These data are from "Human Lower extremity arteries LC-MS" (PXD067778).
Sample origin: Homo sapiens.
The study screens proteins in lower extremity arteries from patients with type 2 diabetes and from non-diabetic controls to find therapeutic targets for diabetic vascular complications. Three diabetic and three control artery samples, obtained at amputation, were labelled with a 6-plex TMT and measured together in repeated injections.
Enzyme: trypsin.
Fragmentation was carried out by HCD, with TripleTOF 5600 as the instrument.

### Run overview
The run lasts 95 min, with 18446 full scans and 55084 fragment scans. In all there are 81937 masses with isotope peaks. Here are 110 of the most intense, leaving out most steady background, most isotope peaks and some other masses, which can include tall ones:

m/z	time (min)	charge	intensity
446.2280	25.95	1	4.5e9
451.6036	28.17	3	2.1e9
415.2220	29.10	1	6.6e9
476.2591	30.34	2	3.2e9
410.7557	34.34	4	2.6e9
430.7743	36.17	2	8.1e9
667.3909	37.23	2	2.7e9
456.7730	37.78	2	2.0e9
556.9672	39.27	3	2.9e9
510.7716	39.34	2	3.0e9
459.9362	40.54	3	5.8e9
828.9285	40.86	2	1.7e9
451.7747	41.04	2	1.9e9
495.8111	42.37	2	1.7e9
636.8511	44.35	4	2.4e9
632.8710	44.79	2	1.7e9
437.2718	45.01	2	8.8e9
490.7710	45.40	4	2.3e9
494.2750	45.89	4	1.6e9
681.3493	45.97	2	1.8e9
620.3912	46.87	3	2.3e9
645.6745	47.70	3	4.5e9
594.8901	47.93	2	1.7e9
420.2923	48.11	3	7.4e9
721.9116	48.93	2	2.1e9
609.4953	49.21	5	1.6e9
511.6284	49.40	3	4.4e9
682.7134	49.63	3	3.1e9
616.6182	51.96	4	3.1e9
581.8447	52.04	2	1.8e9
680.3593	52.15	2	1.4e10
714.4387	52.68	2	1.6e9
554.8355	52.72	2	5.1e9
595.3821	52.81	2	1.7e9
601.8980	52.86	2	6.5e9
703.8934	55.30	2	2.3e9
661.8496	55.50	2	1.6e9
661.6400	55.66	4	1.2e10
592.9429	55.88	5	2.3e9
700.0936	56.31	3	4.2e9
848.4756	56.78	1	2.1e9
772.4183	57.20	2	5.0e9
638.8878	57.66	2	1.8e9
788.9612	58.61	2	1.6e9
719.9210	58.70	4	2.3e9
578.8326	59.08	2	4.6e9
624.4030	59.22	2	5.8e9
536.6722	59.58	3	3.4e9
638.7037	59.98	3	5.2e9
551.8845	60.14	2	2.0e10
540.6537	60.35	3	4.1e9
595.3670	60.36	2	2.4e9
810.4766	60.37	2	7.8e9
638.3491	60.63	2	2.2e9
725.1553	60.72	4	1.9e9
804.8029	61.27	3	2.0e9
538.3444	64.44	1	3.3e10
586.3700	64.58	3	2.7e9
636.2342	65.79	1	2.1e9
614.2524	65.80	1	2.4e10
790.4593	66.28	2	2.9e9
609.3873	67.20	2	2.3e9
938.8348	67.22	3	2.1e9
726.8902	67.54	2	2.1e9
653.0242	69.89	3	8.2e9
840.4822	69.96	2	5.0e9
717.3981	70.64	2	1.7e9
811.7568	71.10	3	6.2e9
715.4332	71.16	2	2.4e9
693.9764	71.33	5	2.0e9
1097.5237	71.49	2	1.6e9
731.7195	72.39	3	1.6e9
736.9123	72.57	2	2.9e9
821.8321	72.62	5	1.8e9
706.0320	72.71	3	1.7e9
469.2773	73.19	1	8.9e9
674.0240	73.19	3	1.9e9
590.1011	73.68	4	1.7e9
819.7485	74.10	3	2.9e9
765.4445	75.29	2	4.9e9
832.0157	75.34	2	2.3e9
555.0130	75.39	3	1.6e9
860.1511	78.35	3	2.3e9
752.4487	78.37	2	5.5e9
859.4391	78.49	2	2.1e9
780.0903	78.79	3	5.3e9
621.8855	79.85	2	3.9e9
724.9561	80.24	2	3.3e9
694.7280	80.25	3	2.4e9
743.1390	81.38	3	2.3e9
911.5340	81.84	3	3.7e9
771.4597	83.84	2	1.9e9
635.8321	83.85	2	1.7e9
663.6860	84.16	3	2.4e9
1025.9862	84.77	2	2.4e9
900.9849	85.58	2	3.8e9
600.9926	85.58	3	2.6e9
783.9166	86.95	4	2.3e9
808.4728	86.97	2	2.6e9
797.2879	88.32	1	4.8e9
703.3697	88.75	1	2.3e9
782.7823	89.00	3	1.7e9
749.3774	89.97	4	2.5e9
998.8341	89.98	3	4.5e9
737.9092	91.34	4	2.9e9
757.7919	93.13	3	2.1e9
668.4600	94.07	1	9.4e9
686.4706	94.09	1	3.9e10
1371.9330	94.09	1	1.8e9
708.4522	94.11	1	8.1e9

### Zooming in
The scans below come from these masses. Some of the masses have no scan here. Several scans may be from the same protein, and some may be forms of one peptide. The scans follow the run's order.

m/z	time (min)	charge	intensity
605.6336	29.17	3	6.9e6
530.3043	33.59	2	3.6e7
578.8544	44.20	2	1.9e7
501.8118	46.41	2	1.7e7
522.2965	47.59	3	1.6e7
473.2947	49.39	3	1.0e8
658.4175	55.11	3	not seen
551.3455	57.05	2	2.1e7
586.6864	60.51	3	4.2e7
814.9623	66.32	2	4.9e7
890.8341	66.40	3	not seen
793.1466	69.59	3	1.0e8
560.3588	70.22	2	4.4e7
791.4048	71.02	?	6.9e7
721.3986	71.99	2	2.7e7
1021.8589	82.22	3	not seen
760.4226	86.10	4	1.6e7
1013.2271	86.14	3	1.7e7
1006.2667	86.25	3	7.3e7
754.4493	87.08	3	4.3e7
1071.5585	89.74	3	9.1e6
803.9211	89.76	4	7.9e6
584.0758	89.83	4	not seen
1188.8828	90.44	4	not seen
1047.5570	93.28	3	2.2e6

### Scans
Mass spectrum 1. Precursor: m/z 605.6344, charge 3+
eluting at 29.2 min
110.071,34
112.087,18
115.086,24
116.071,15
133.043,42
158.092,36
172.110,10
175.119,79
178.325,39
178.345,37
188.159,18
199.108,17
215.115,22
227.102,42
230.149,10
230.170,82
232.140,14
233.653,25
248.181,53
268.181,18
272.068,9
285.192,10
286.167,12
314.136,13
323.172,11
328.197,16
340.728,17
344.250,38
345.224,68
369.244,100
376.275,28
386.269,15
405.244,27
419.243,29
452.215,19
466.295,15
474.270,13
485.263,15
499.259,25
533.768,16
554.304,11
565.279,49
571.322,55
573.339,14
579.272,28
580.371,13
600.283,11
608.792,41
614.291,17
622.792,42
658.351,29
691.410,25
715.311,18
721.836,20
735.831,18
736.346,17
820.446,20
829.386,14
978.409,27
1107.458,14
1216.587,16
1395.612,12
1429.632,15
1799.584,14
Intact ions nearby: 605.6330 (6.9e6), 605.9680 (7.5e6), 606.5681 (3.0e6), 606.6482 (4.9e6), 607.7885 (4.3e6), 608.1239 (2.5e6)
Plausible peptides: {"(tmt)-RPPQEC(cam)C(cam)SPELGR": "99%"}
Annotated peaks: immonium R-NH3 = 112.087, immonium C(cam) = 133.043, y1-NH3 = 158.092, y1 = 175.119, internal PE-CO = 199.108, y2-NH3 = 215.115, internal PE = 227.102, cleaved tag = 230.170, y2 = 232.140, b2-NH3++ = 233.653, y5++ = 286.167, internal SPE = 314.136, internal PPQ = 323.172, y3-NH3 = 328.197, y3 = 345.224, b1 = 386.269, b5++ = 419.243, internal PPQE = 452.215, b2-NH3 = 466.295, y4 = 474.270, b6++ = 499.259, y5 = 571.322, b7++ = 579.272, b3 = 580.371, b8++ = 622.792, y6 = 658.351, b4-NH3 = 691.410, y12++ = 715.311, b10++ = 735.831, b5-NH3 = 820.446, y8 = 978.409, y9 = 1107.458, y12 = 1429.632

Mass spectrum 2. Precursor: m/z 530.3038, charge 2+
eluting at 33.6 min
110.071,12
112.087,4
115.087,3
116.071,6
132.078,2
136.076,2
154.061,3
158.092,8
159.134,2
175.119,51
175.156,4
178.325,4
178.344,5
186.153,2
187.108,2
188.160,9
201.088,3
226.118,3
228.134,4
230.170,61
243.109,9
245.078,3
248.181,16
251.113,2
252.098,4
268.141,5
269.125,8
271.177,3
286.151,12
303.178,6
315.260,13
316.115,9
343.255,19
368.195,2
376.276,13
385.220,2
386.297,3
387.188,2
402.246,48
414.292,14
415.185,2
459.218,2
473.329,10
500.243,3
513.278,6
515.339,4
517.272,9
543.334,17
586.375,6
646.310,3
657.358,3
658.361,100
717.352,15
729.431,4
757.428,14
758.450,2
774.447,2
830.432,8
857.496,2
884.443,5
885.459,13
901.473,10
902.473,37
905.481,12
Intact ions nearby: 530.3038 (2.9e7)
Plausible peptides: {"(tmt)-LAEDVQR": "99%"}
Annotated peaks: immonium R-NH3 = 112.087, y1-NH3 = 158.092, y1 = 175.119, internal AE = 201.088, internal VQ = 228.134, cleaved tag = 230.170, internal ED = 245.078, y2-NH3 = 286.151, y2 = 303.178, a1 = 315.260, internal AED = 316.115, b1 = 343.255, y3-NH3 = 385.220, a2 = 386.297, y3 = 402.246, b2 = 414.292, internal AEDV = 415.185, y4-NH3 = 500.243, a3 = 515.339, y4 = 517.272, b3 = 543.334, y5 = 646.310, b4 = 658.361, y6 = 717.352, a5 = 729.431, b5 = 757.428

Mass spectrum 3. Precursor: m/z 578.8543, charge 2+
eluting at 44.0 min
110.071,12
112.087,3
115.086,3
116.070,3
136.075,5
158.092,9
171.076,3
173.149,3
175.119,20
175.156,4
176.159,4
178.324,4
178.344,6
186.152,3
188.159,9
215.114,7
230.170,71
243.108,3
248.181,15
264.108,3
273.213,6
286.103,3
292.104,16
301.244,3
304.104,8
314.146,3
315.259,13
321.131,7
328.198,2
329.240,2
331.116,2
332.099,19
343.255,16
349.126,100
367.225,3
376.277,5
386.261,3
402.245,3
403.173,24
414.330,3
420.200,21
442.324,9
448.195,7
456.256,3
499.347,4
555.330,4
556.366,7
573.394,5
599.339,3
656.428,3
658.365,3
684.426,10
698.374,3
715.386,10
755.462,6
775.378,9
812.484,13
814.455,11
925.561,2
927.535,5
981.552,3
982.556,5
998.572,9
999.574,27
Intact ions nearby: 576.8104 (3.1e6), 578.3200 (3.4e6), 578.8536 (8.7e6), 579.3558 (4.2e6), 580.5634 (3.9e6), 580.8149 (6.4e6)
Plausible peptides: {"(tmt)-LVGGQAGLGR": "99%"}
Annotated peaks: immonium R-NH3 = 112.087, y1-NH3 = 158.092, y1 = 175.119, y2-NH3 = 215.114, cleaved tag = 230.170, internal GGQ = 243.108, internal GGQA = 314.146, a1 = 315.259, y3-NH3 = 328.198, b1 = 343.255, y4 = 402.245, a2 = 414.330, b2 = 442.324, y5-NH3 = 456.256, b3 = 499.347, b4 = 556.366, a5 = 656.428, y7 = 658.365, b5 = 684.426, y8 = 715.386, b6 = 755.462, b7 = 812.484, y9 = 814.455, b8 = 925.561

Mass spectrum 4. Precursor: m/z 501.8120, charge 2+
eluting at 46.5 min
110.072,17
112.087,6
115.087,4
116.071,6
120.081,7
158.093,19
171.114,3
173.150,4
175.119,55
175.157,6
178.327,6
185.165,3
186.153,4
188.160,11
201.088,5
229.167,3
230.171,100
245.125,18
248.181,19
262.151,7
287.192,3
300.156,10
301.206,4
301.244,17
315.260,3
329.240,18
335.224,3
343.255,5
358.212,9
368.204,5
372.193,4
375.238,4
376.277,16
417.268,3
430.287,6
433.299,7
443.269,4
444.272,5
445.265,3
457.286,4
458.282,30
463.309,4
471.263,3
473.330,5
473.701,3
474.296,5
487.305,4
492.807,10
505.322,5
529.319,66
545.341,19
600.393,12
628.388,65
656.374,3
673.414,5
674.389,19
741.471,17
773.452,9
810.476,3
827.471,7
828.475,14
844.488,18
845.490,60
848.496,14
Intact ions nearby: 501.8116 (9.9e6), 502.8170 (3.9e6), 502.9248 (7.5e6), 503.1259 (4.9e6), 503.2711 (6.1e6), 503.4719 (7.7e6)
Plausible peptides: {"(tmt)-VEAVLSR": "99%"}
Annotated peaks: immonium R-NH3 = 112.087, y1-NH3 = 158.093, internal AV = 171.114, y1 = 175.119, internal EA = 201.088, cleaved tag = 230.171, y2-NH3 = 245.125, y2 = 262.151, internal EAV = 300.156, a1 = 301.244, b1 = 329.240, y3-NH3 = 358.212, y3 = 375.238, a2 = 430.287, b2 = 458.282, precursor-H2O++ = 492.807, b3 = 529.319, y5 = 545.341, a4 = 600.393, b4 = 628.388, y6-H2O = 656.374, y6 = 674.389, b5 = 741.471

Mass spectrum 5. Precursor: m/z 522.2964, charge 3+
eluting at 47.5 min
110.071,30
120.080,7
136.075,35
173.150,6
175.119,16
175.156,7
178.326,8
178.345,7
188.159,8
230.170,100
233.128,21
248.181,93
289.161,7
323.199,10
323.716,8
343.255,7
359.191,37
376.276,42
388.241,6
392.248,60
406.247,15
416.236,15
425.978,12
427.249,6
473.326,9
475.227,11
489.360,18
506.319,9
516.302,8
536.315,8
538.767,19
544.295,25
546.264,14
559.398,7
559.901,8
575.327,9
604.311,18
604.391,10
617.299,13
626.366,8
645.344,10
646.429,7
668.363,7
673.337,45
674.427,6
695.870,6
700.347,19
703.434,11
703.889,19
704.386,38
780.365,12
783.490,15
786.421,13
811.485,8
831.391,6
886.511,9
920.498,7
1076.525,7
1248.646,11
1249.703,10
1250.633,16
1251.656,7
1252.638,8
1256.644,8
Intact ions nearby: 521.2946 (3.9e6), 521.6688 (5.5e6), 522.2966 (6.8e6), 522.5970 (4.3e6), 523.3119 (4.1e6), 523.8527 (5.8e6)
Plausible peptides: {"(tmt)-SREDMIDIK(tmt)": "55%"}
Annotated peaks: cleaved tag = 230.170, b4++ = 359.191, y1 = 376.276, y2 = 489.360, b7++ = 538.767, y3 = 604.391, b4-NH3 = 700.347, b5-NH3 = 831.391, b7 = 1076.525

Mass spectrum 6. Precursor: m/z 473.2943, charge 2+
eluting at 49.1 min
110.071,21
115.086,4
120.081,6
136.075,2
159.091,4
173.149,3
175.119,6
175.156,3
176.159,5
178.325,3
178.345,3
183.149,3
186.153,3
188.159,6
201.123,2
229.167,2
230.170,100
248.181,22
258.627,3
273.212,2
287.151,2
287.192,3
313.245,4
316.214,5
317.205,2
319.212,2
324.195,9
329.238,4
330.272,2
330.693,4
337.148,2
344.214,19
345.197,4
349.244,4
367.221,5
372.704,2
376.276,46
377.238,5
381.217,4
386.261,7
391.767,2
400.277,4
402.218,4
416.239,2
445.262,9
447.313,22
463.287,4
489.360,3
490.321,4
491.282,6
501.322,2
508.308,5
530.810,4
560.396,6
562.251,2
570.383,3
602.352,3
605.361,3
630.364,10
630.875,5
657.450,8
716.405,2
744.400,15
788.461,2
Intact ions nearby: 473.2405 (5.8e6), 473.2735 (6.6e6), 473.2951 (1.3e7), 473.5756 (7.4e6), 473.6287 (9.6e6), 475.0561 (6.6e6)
Plausible peptides: not identified

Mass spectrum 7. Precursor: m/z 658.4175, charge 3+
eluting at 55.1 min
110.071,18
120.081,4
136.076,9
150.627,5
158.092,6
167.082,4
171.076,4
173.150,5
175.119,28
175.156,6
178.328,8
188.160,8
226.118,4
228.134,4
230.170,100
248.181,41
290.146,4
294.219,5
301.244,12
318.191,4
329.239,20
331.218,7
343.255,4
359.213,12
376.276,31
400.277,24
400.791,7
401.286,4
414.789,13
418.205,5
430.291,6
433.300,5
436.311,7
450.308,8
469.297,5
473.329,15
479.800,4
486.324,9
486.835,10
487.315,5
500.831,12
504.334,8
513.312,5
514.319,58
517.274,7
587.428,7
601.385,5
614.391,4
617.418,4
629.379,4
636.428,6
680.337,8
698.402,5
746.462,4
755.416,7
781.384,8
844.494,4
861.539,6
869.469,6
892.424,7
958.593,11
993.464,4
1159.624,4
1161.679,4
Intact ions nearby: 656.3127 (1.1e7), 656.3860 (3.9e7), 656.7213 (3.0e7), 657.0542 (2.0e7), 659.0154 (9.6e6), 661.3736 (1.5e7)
Plausible peptides: {"(tmt)-K(tmt)LQATVQELQK(tmt)": "90%"}
Annotated peaks: cleaved tag = 230.170, b1++ = 294.219, y1 = 376.276, b3++ = 414.789, b4++ = 450.308, y2-H2O = 486.324, b5++ = 500.831, y2 = 504.334, b1 = 587.428, b7++ = 614.391, y3 = 617.418, y4 = 746.462

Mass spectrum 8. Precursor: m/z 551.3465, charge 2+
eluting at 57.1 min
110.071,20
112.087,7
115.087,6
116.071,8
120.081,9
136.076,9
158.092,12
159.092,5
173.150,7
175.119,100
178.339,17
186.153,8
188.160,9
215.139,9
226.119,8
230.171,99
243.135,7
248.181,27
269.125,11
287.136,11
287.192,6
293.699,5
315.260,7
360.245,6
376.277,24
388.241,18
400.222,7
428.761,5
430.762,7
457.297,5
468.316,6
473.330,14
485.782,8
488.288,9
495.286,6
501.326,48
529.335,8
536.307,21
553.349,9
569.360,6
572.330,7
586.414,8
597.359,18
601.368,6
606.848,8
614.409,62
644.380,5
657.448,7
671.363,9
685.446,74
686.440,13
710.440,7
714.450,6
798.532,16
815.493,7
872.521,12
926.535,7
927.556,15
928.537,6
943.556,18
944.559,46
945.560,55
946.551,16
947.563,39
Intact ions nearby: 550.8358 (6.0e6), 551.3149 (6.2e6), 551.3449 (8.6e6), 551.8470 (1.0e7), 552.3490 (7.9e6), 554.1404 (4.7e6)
Plausible peptides: {"(tmt)-GTLLALER": "99%"}
Annotated peaks: immonium R-NH3 = 112.087, y1-NH3 = 158.092, y1 = 175.119, cleaved tag = 230.171, y2-NH3 = 287.136, b1 = 287.192, a2 = 360.245, b2 = 388.241, y3-NH3 = 400.222, a3 = 473.330, y4 = 488.288, b3 = 501.326, a4 = 586.414, y5 = 601.368, b4 = 614.409, a5 = 657.448, b5 = 685.446, y6 = 714.450, b6 = 798.532, y7 = 815.493

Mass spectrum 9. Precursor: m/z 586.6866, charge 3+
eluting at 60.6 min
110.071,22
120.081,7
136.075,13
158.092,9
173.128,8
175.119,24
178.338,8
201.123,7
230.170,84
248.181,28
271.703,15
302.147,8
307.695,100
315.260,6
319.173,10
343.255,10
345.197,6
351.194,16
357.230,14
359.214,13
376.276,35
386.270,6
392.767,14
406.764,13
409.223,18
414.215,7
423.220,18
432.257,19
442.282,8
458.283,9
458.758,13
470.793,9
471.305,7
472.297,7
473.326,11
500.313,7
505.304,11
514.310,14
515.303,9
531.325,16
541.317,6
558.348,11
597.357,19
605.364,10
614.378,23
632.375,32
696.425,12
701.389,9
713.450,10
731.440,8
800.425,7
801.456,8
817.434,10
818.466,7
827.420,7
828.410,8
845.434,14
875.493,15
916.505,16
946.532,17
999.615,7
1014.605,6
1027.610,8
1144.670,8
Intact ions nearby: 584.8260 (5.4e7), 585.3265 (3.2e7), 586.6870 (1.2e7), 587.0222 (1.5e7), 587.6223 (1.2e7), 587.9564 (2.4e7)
Plausible peptides: {"(tmt)-RLDVVAGSVTVLSGR": "99%"}
Annotated peaks: y1-NH3 = 158.092, internal VT-CO = 173.128, y1 = 175.119, internal VT = 201.123, cleaved tag = 230.170, y3-NH3 = 302.147, b3++ = 307.695, y3 = 319.173, b4++ = 357.230, b1 = 386.270, b5++ = 406.764, y4 = 432.257, b6++ = 442.282, b7++ = 470.793, b8-H2O++ = 505.304, b8++ = 514.310, y5 = 531.325, b3-NH3 = 597.357, b10-H2O++ = 605.364, b3 = 614.378, y6 = 632.375, b4-NH3 = 696.425, b4 = 713.450, y7 = 731.440, y8 = 818.466, y9 = 875.493, y10 = 946.532, a8 = 999.615, b8 = 1027.610, y12 = 1144.670

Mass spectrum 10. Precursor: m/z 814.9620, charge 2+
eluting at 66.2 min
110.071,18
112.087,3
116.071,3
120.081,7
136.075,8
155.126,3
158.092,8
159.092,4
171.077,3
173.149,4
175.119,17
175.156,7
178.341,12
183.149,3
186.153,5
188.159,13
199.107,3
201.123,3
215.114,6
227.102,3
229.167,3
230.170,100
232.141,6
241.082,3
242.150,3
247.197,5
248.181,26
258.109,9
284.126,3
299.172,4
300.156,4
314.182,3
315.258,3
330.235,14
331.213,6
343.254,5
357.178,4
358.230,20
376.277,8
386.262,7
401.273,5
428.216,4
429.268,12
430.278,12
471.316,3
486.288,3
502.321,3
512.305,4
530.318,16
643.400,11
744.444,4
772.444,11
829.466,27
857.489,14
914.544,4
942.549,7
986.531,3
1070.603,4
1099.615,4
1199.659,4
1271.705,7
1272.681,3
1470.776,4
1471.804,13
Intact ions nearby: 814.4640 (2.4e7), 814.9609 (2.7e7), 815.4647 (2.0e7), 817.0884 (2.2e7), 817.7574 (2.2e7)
Plausible peptides: {"(tmt)-QATLEGLQEVVGR": "99%"}
Annotated peaks: immonium R-NH3 = 112.087, y1-NH3 = 158.092, y1 = 175.119, y2-NH3 = 215.114, cleaved tag = 230.170, y2 = 232.141, internal LQ = 242.150, internal QE = 258.109, internal GLQ = 299.172, internal LEG = 300.156, y3-NH3 = 314.182, a1 = 330.235, y3 = 331.213, internal QEV = 357.178, b1 = 358.230, a2 = 401.273, internal EGLQ = 428.216, b2 = 429.268, y4 = 430.278, a3 = 502.321, b3-H2O = 512.305, b3 = 530.318, b4 = 643.400, a5 = 744.444, b5 = 772.444, b6 = 829.466, y8 = 857.489, b7 = 942.549, y9 = 986.531, b8 = 1070.603, y10 = 1099.615, b9 = 1199.659, y12 = 1271.705

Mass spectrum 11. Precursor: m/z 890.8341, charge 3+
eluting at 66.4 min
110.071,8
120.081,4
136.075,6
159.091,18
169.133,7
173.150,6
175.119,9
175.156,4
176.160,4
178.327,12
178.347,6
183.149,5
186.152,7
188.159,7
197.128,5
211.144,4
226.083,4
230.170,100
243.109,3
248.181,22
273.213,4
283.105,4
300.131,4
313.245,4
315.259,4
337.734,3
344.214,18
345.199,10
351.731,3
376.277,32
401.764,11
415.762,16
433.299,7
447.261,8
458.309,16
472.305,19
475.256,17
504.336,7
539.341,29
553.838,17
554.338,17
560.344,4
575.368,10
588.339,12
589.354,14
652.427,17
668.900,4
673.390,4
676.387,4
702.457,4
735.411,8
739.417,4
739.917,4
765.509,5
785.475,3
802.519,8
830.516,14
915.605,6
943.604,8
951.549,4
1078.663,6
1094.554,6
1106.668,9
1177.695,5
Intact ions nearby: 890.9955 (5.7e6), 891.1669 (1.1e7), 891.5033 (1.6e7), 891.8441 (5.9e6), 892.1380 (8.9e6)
Plausible peptides: {"(tmt)-DK(tmt)QLYAWNEGNQIIYK(tmt)": "99%"}
Annotated peaks: immonium Y = 136.075, immonium W = 159.091, cleaved tag = 230.170, internal GNQ = 300.131, b1 = 345.199, b2++ = 351.731, y1 = 376.277, b3++ = 415.762, b4++ = 472.305, y2 = 539.341, b5++ = 553.838, b5++ M+1 = 554.338, y8-H2O++ = 588.339, b6++ = 589.354, y3 = 652.427, b7-H2O++ = 673.390, b2 = 702.457, b8++ = 739.417, b8++ M+1 = 739.917, y4 = 765.509, a3 = 802.519, b3 = 830.516, a4 = 915.605, b4 = 943.604, a5 = 1078.663, b5 = 1106.668, b6 = 1177.695

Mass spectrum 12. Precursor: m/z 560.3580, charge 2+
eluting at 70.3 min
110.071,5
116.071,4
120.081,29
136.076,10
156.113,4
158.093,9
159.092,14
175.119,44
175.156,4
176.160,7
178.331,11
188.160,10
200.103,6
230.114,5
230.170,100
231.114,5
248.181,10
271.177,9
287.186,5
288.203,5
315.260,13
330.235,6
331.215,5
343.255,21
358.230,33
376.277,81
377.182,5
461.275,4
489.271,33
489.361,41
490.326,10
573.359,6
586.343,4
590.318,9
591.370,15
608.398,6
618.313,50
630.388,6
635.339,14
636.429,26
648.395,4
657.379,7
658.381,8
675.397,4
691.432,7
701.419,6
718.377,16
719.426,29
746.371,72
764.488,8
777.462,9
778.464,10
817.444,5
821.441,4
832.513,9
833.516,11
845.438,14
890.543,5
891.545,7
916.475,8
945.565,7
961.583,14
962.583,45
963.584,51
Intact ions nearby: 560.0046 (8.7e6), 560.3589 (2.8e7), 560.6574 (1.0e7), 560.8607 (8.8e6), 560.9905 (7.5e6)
Plausible peptides: {"(tmt)-LFTQILR": "99%"}
Annotated peaks: immonium F = 120.081, y1-NH3 = 158.093, y1 = 175.119, cleaved tag = 230.170, y2-NH3 = 271.177, y2 = 288.203, a1 = 315.260, b1 = 343.255, internal FTQ = 377.182, b2 = 490.326, b3-H2O = 573.359, b3 = 591.370, y5 = 630.388, a4 = 691.432, b4-H2O = 701.419, b4 = 719.426, y6 = 777.462, b5 = 832.513

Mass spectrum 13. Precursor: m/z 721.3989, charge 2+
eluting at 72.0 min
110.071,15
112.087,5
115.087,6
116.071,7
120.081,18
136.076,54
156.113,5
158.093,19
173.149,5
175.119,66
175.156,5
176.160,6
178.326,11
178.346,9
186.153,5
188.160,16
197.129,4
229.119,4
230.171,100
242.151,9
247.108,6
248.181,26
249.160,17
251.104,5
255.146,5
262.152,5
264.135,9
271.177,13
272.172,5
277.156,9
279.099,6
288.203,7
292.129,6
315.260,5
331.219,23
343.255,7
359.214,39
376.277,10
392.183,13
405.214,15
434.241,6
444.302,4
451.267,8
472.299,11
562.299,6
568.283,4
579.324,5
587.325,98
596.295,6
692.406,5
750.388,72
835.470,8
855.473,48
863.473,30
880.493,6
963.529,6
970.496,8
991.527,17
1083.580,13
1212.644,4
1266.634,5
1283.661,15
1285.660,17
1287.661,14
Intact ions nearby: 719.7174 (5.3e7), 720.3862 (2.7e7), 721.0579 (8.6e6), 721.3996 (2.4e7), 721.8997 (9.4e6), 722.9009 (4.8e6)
Plausible peptides: {"(tmt)-EIDYIQYLR": "99%"}
Annotated peaks: immonium R-NH3 = 112.087, immonium Y = 136.076, y1-NH3 = 158.093, y1 = 175.119, internal ID = 229.119, cleaved tag = 230.171, internal IQ = 242.151, internal YI-CO = 249.160, internal DY-CO = 251.104, internal QY-CO = 264.135, y2-NH3 = 271.177, internal YI = 277.156, internal DY = 279.099, y2 = 288.203, internal QY = 292.129, a1 = 331.219, b1 = 359.214, internal IDY = 392.183, internal YIQ = 405.214, y3-NH3 = 434.241, a2 = 444.302, y3 = 451.267, b2 = 472.299, y4-NH3 = 562.299, y4 = 579.324, b3 = 587.325, y5 = 692.406, b4 = 750.388, y6 = 855.473, b5 = 863.473, y7 = 970.496, b6 = 991.527, y8 = 1083.580

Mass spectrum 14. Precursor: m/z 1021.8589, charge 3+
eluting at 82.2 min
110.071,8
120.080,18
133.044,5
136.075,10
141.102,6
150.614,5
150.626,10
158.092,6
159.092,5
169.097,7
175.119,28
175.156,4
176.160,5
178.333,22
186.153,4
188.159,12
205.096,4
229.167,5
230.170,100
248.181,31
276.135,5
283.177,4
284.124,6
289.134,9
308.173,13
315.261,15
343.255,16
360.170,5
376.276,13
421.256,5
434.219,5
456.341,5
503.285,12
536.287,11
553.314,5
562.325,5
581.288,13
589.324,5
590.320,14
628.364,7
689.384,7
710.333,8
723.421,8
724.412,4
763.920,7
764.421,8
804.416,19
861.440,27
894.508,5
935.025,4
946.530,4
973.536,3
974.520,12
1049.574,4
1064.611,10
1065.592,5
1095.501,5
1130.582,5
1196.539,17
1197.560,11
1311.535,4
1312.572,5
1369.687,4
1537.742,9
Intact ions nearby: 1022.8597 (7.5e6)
Plausible peptides: {"(tmt)-IC(cam)SVDGIPARLDILDTAGQEEFGAMR": "99%"}
Annotated peaks: immonium F = 120.080, immonium C(cam) = 133.044, y1-NH3 = 158.092, y1 = 175.119, cleaved tag = 230.170, internal FGA = 276.135, y2-NH3 = 289.134, a1 = 315.261, b1 = 343.255, y3-NH3 = 360.170, y4 = 434.219, b2 = 503.285, internal PARLD = 553.314, a3 = 562.325, y5 = 581.288, b3 = 590.320, b4 = 689.384, y6 = 710.333, b12++ = 763.920, b12++ M+1 = 764.421, b5 = 804.416, b6 = 861.440, a7 = 946.530, b7 = 974.520, y10 = 1095.501, y21++ = 1130.582, y11 = 1196.539, y14 = 1537.742

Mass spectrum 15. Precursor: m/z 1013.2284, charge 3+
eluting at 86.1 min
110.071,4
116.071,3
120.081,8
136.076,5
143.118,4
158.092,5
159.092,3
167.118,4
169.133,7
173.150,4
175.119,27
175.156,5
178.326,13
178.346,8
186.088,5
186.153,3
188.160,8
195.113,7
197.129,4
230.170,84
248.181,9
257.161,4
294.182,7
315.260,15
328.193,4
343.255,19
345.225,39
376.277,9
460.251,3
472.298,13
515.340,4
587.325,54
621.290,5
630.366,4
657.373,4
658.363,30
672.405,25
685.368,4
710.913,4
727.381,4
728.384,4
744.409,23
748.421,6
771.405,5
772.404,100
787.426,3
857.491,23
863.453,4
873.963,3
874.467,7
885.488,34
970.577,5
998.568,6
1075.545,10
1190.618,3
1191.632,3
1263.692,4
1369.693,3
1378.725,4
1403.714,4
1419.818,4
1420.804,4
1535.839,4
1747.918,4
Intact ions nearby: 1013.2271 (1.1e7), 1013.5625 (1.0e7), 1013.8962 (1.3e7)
Plausible peptides: {"(tmt)-IEDANLIPPVPDDK(tmt)FQDLVDAVR": "99%"}
Annotated peaks: immonium F = 120.081, y1-NH3 = 158.092, internal PP-CO = 167.118, internal PV-CO = 169.133, y1 = 175.119, internal AN = 186.088, internal PP = 195.113, internal PV = 197.129, cleaved tag = 230.170, y2-NH3 = 257.161, internal PPV = 294.182, a1 = 315.260, b1 = 343.255, y3 = 345.225, y4 = 460.251, b2 = 472.298, b3 = 587.325, internal PPVPDD = 621.290, a4 = 630.366, b4 = 658.363, y6 = 672.405, internal PDDK(tmt) = 685.368, a5 = 744.409, internal DK(tmt)FQ = 748.421, b5 = 772.404, y7 = 787.426, a6 = 857.491, y13++ = 873.963, y13++ M+1 = 874.467, b6 = 885.488, a7 = 970.577, b7 = 998.568, y10 = 1419.818

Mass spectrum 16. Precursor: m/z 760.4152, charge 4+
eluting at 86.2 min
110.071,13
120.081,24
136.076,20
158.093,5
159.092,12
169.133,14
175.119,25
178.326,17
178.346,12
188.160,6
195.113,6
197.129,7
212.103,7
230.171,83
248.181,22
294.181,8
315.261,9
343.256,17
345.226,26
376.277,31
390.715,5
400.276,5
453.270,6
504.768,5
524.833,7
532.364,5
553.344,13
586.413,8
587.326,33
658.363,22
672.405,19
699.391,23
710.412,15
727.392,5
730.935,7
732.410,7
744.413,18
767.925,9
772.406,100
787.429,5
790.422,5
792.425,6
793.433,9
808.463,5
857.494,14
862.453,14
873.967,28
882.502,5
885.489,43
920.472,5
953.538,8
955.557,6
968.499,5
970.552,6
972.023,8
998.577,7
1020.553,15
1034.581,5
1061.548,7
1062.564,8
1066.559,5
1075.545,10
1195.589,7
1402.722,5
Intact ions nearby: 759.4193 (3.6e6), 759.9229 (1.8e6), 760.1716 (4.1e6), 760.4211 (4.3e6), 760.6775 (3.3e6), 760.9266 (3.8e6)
Plausible peptides: {"(tmt)-IEDANLIPPVPDDK(tmt)FQDLVDAVR picked at isotope +1": "90%"}
Annotated peaks: immonium F = 120.081, y1-NH3 = 158.093, internal PV-CO = 169.133, y1 = 175.119, internal PP = 195.113, internal PV = 197.129, cleaved tag = 230.171, internal PPV = 294.181, a1 = 315.261, b1 = 343.256, y3 = 345.226, b3 = 587.326, b4 = 658.363, y6 = 672.405, y10++ = 710.412, a5 = 744.413, y11++ = 767.925, b5 = 772.406, y7 = 787.429, a6 = 857.494, y13++ = 873.967, b6 = 885.489, y15++ = 972.023, b7 = 998.577, y16++ = 1020.553, y9 = 1062.564

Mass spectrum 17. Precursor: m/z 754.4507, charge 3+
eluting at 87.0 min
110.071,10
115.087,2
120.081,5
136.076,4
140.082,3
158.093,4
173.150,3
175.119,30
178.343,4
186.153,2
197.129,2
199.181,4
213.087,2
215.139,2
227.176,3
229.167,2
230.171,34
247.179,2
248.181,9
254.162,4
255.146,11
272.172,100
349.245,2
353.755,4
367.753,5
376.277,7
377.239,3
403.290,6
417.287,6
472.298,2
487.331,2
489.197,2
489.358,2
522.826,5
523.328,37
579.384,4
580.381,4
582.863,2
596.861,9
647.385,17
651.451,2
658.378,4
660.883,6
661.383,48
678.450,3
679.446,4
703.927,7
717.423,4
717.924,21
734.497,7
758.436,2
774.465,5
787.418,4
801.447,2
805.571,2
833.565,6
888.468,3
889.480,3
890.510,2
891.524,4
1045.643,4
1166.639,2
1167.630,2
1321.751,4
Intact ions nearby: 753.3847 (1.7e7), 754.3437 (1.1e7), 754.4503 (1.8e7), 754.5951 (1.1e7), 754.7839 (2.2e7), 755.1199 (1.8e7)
Plausible peptides: {"(tmt)-FK(tmt)VPDFELLLLTDPR": "99%"}
Annotated peaks: immonium F = 120.081, y1-NH3 = 158.093, y1 = 175.119, internal VP = 197.129, internal LL-CO = 199.181, internal PD = 213.087, internal LT = 215.139, internal LL = 227.176, cleaved tag = 230.171, y2-H2O = 254.162, y2-NH3 = 255.146, y2 = 272.172, a1 = 349.245, b2++ = 367.753, b1 = 377.239, b3++ = 417.287, internal PDFE = 489.197, b5++ = 523.328, b6++ = 596.861, b7++ = 661.383, b8++ = 717.924, b2 = 734.497, b9++ = 774.465, a3 = 805.571, b3 = 833.565, b5 = 1045.643, b7 = 1321.751

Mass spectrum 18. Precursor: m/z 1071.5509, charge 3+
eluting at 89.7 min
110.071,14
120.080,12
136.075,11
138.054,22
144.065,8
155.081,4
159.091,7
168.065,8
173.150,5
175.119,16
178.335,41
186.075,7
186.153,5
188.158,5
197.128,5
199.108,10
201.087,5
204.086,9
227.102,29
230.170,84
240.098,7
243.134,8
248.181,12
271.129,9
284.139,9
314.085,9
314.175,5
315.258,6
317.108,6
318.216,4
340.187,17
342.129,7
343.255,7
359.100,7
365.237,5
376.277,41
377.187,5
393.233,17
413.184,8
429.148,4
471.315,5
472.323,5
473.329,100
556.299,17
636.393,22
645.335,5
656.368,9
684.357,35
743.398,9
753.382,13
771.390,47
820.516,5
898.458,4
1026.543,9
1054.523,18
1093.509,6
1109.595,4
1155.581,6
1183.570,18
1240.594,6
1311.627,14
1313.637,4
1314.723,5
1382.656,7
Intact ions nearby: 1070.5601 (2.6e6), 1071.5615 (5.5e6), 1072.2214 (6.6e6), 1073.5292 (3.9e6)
Plausible peptides: {"(tmt)-YYQSPWEQAISNDPELLEALYPK(tmt)": "90%"}
Annotated peaks: immonium Y = 136.075, immonium W = 159.091, internal PE-CO = 199.108, internal EA = 201.087, internal PE = 227.102, cleaved tag = 230.170, internal EL = 243.134, internal PW = 284.139, internal SND = 317.108, internal PEL = 340.187, internal DPE = 342.129, a1 = 365.237, y1 = 376.277, b1 = 393.233, internal PWE = 413.184, y2 = 473.329, b2 = 556.299, y3 = 636.393, a3 = 656.368, b3 = 684.357, a4 = 743.398, b4-H2O = 753.382, b4 = 771.390, y5 = 820.516, b6 = 1054.523, b7 = 1183.570, b8 = 1311.627, b9 = 1382.656

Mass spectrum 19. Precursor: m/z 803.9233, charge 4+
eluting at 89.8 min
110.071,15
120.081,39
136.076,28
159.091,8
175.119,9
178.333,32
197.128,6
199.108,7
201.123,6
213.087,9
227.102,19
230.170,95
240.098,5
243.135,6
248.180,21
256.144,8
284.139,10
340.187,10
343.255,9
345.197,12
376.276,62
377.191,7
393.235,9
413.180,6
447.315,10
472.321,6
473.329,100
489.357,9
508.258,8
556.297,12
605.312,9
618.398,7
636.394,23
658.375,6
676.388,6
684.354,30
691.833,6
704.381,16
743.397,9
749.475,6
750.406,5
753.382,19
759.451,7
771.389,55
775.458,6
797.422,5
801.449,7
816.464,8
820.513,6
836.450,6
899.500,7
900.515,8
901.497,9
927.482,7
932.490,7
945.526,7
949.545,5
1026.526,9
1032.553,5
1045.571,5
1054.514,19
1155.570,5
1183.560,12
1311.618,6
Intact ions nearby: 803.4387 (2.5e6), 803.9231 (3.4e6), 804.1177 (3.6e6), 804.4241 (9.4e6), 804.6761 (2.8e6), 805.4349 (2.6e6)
The same neutral mass as scan 18, in a different charge state and at about the same time. The peaks in common include scan 18's b4, b6, b7, b8, y1, y2, y3 and y5.
Plausible peptides: {"(tmt)-YYQSPWEQAISNDPELLEALYPK(tmt)": "99%"}
Annotated peaks: immonium Y = 136.076, immonium W = 159.091, internal PE-CO = 199.108, internal IS = 201.123, internal DP = 213.087, internal PE = 227.102, cleaved tag = 230.170, internal EL = 243.135, internal PW-CO = 256.144, internal PW = 284.139, internal PEL = 340.187, y1 = 376.276, b1 = 393.235, internal PWE = 413.180, y2 = 473.329, b2 = 556.297, y3 = 636.394, b3 = 684.354, a4 = 743.397, y4 = 749.475, y11-NH3++ = 750.406, b4-H2O = 753.382, b4 = 771.389, y5 = 820.513, a6 = 1026.526, b6 = 1054.514, a7 = 1155.570, b7 = 1183.560, b8 = 1311.618

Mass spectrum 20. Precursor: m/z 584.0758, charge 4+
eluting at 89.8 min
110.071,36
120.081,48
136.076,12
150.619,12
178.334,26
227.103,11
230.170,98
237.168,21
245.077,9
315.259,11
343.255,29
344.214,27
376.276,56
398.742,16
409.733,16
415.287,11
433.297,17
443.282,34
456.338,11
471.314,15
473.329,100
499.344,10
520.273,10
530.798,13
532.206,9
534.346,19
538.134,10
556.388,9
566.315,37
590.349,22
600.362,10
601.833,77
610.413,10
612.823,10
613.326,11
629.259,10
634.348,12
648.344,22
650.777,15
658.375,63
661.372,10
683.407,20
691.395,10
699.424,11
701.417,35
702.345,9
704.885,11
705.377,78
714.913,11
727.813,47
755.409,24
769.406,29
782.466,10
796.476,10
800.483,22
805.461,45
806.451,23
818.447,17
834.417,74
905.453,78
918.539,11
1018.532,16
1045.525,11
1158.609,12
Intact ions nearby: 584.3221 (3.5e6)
Plausible peptides: {"(tmt)-NVFDEAILAALEPPEPK(tmt) and a sodium ion in place of a proton (+21.982 Da), position not fixed by the fragments": "90%"}
Annotated peaks: immonium F = 120.081, internal PE = 227.103, cleaved tag = 230.170, y2++ = 237.168, internal DE = 245.077, b1 = 344.214, y1 = 376.276, y5++ = 398.742, a2 = 415.287, b2 = 443.282, y2 = 473.329, y7++ = 530.798, y8++ = 566.315, b3 = 590.349, y9++ = 601.833, y10++ = 658.375, y4 = 699.424, b4 = 705.377, y11++ = 714.913, y5 = 796.476, y13-NH3++ = 806.451, b5 = 834.417, b6 = 905.453, b7 = 1018.532

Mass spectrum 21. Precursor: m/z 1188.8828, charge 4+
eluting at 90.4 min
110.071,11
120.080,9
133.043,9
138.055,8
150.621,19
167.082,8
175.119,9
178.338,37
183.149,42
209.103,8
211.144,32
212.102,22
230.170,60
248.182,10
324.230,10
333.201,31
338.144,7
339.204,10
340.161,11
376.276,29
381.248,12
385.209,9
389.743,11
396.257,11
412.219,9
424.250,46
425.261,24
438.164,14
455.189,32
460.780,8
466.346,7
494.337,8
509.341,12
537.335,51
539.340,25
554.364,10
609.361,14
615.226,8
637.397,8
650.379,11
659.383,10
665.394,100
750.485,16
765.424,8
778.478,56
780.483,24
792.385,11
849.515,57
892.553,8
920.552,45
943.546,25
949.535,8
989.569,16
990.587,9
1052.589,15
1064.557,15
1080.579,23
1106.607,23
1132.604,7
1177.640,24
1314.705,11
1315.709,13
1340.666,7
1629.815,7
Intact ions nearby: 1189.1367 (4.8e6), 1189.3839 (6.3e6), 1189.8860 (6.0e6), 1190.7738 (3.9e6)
Plausible peptides: {"(tmt)-GHLQIAAC(cam)PNQDPLQGTTGLIPLLGIDVWEHAYYLQYK(tmt) picked at isotope +1": "75%", "(tmt)-GHLQIAAC(cam)PN(deam)QDPLQGTTGLIPLLGIDVWEHAYYLQYK(tmt)": "5%"}
The extra dalton could be deamidation or an isotope peak.
Annotated peaks (top candidate): immonium H = 110.071, immonium C(cam) = 133.043, internal PL-CO = 183.149, internal HA = 209.103, internal PL = 211.144, internal PN = 212.102, cleaved tag = 230.170, internal LIP = 324.230, b4++ = 333.201, internal EHA = 338.144, internal PLQ = 339.204, internal PNQ = 340.161, y1 = 376.276, internal GLIP = 381.248, internal GIDV = 385.209, b5++ = 389.743, a2 = 396.257, b2 = 424.250, b6++ = 425.261, internal PNQD = 455.189, b7++ = 460.780, internal PLLGI = 494.337, a3 = 509.341, b3 = 537.335, y2 = 539.340, internal PLLGID = 609.361, a4 = 637.397, b4 = 665.394, a5 = 750.485, b5 = 778.478, y4 = 780.483, b6 = 849.515, a7 = 892.553, b7 = 920.552, y5 = 943.546, a8 = 1052.589, b8 = 1080.579, y6 = 1106.607, b9 = 1177.640, y8 = 1314.705, y8 M+1 = 1315.709, y10 = 1629.815

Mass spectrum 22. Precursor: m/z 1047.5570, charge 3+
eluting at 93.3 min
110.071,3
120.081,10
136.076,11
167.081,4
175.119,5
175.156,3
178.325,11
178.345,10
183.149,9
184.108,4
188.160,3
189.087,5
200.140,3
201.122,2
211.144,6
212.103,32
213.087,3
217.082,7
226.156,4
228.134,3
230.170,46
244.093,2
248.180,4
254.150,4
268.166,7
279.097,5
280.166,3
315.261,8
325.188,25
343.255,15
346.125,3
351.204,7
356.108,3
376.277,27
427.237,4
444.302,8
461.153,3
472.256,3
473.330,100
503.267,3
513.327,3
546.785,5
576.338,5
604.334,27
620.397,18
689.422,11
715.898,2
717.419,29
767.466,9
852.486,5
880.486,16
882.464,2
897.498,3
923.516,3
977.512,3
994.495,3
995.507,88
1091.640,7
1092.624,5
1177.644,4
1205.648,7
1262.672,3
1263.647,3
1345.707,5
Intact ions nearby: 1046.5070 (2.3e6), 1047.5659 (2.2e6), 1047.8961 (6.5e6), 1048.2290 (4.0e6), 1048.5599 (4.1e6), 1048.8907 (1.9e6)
Plausible peptides: {"(tmt)-ITC(cam)IYDPLGTISEEDLPNLFFPK(tmt)": "99%"}
Annotated peaks: immonium F = 120.081, immonium Y = 136.076, internal PL-CO = 183.149, internal PN-CO = 184.108, internal SE-CO = 189.087, internal NL-CO = 200.140, internal IS = 201.122, internal PL = 211.144, internal PN = 212.103, internal DP = 213.087, internal SE = 217.082, internal NL = 228.134, cleaved tag = 230.170, internal PLG = 268.166, internal YD = 279.097, a1 = 315.261, internal LPN = 325.188, b1 = 343.255, internal SEE = 346.125, y1 = 376.277, b2 = 444.302, internal SEED = 461.153, internal PNLF = 472.256, y2 = 473.330, a3 = 576.338, b3 = 604.334, y3 = 620.397, a4 = 689.422, y10-H2O++ = 715.898, b4 = 717.419, y4 = 767.466, a5 = 852.486, b5 = 880.486, b6 = 995.507, y7 = 1091.640, a8 = 1177.644, b8 = 1205.648, b9 = 1262.672, b10-H2O = 1345.707

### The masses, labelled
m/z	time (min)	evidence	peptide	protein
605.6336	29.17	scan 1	(tmt)-RPPQEC(cam)C(cam)SPELGR	EMILIN1
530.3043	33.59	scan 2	(tmt)-LAEDVQR	EMILIN1
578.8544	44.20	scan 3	(tmt)-LVGGQAGLGR	EMILIN1
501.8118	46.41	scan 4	(tmt)-VEAVLSR	EMILIN1
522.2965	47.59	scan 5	(tmt)-SREDMIDIK(tmt) (uncertain)	RAB6A (or a close relative), if the peptide is right
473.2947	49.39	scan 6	unknown	-
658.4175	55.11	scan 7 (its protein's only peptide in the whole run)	(tmt)-K(tmt)LQATVQELQK(tmt)	CORO1A (rests on one peptide)
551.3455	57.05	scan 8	(tmt)-GTLLALER	THBS1
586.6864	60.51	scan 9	(tmt)-RLDVVAGSVTVLSGR	EMILIN1
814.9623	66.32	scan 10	(tmt)-QATLEGLQEVVGR	EMILIN1
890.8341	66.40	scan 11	(tmt)-DK(tmt)QLYAWNEGNQIIYK(tmt)	OLFML1
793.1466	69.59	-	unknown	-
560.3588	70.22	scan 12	(tmt)-LFTQILR	RRAS
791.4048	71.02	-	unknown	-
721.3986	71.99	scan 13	(tmt)-EIDYIQYLR	OLFML1
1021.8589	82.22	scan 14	(tmt)-IC(cam)SVDGIPARLDILDTAGQEEFGAMR	RRAS
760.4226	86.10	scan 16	(tmt)-IEDANLIPPVPDDK(tmt)FQDLVDAVR picked at isotope +1	THBS1
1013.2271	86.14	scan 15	(tmt)-IEDANLIPPVPDDK(tmt)FQDLVDAVR	THBS1
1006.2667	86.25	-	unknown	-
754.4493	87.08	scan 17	(tmt)-FK(tmt)VPDFELLLLTDPR	MYOZ2
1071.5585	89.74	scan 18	(tmt)-YYQSPWEQAISNDPELLEALYPK(tmt)	MYOZ2
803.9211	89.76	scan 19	(tmt)-YYQSPWEQAISNDPELLEALYPK(tmt)	MYOZ2
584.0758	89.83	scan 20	(tmt)-NVFDEAILAALEPPEPK(tmt) with a sodium ion in place of a proton (+21.982 Da) (unlocalised)	CDC42
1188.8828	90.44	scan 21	(tmt)-GHLQIAAC(cam)PNQDPLQGTTGLIPLLGIDVWEHAYYLQYK(tmt) picked at isotope +1 (uncertain)	SOD2
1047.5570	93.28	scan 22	(tmt)-ITC(cam)IYDPLGTISEEDLPNLFFPK(tmt)	OLFML1

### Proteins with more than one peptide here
- Scans 1, 2, 3, 4, 9 and 10: 6 peptides of EMILIN-1 (EMILIN1, Q9Y6C2). These scans cover residues 206-212, 348-360, 368-382, 529-541, 779-788 and 929-935 of its 1016 residues.
- Scans 8, 15 and 16: 2 peptides of Thrombospondin-1 (THBS1, P07996). These scans cover residues 61-83 and 102-109 of its 1170 residues.
- Scans 11, 13 and 22: 3 peptides of Olfactomedin-like protein 1 (OLFML1, Q6UWY5). These scans cover residues 98-106, 341-363 and 377-392 of its 402 residues.
- Scans 12 and 14: 2 peptides of Ras-related protein R-Ras (RRAS, P10301). These scans cover residues 69-94 and 122-128 of its 218 residues.
- Scans 17, 18 and 19: 2 peptides of Myozenin-2 (MYOZ2, Q9NPC6). These scans cover residues 147-169 and 204-218 of its 264 residues.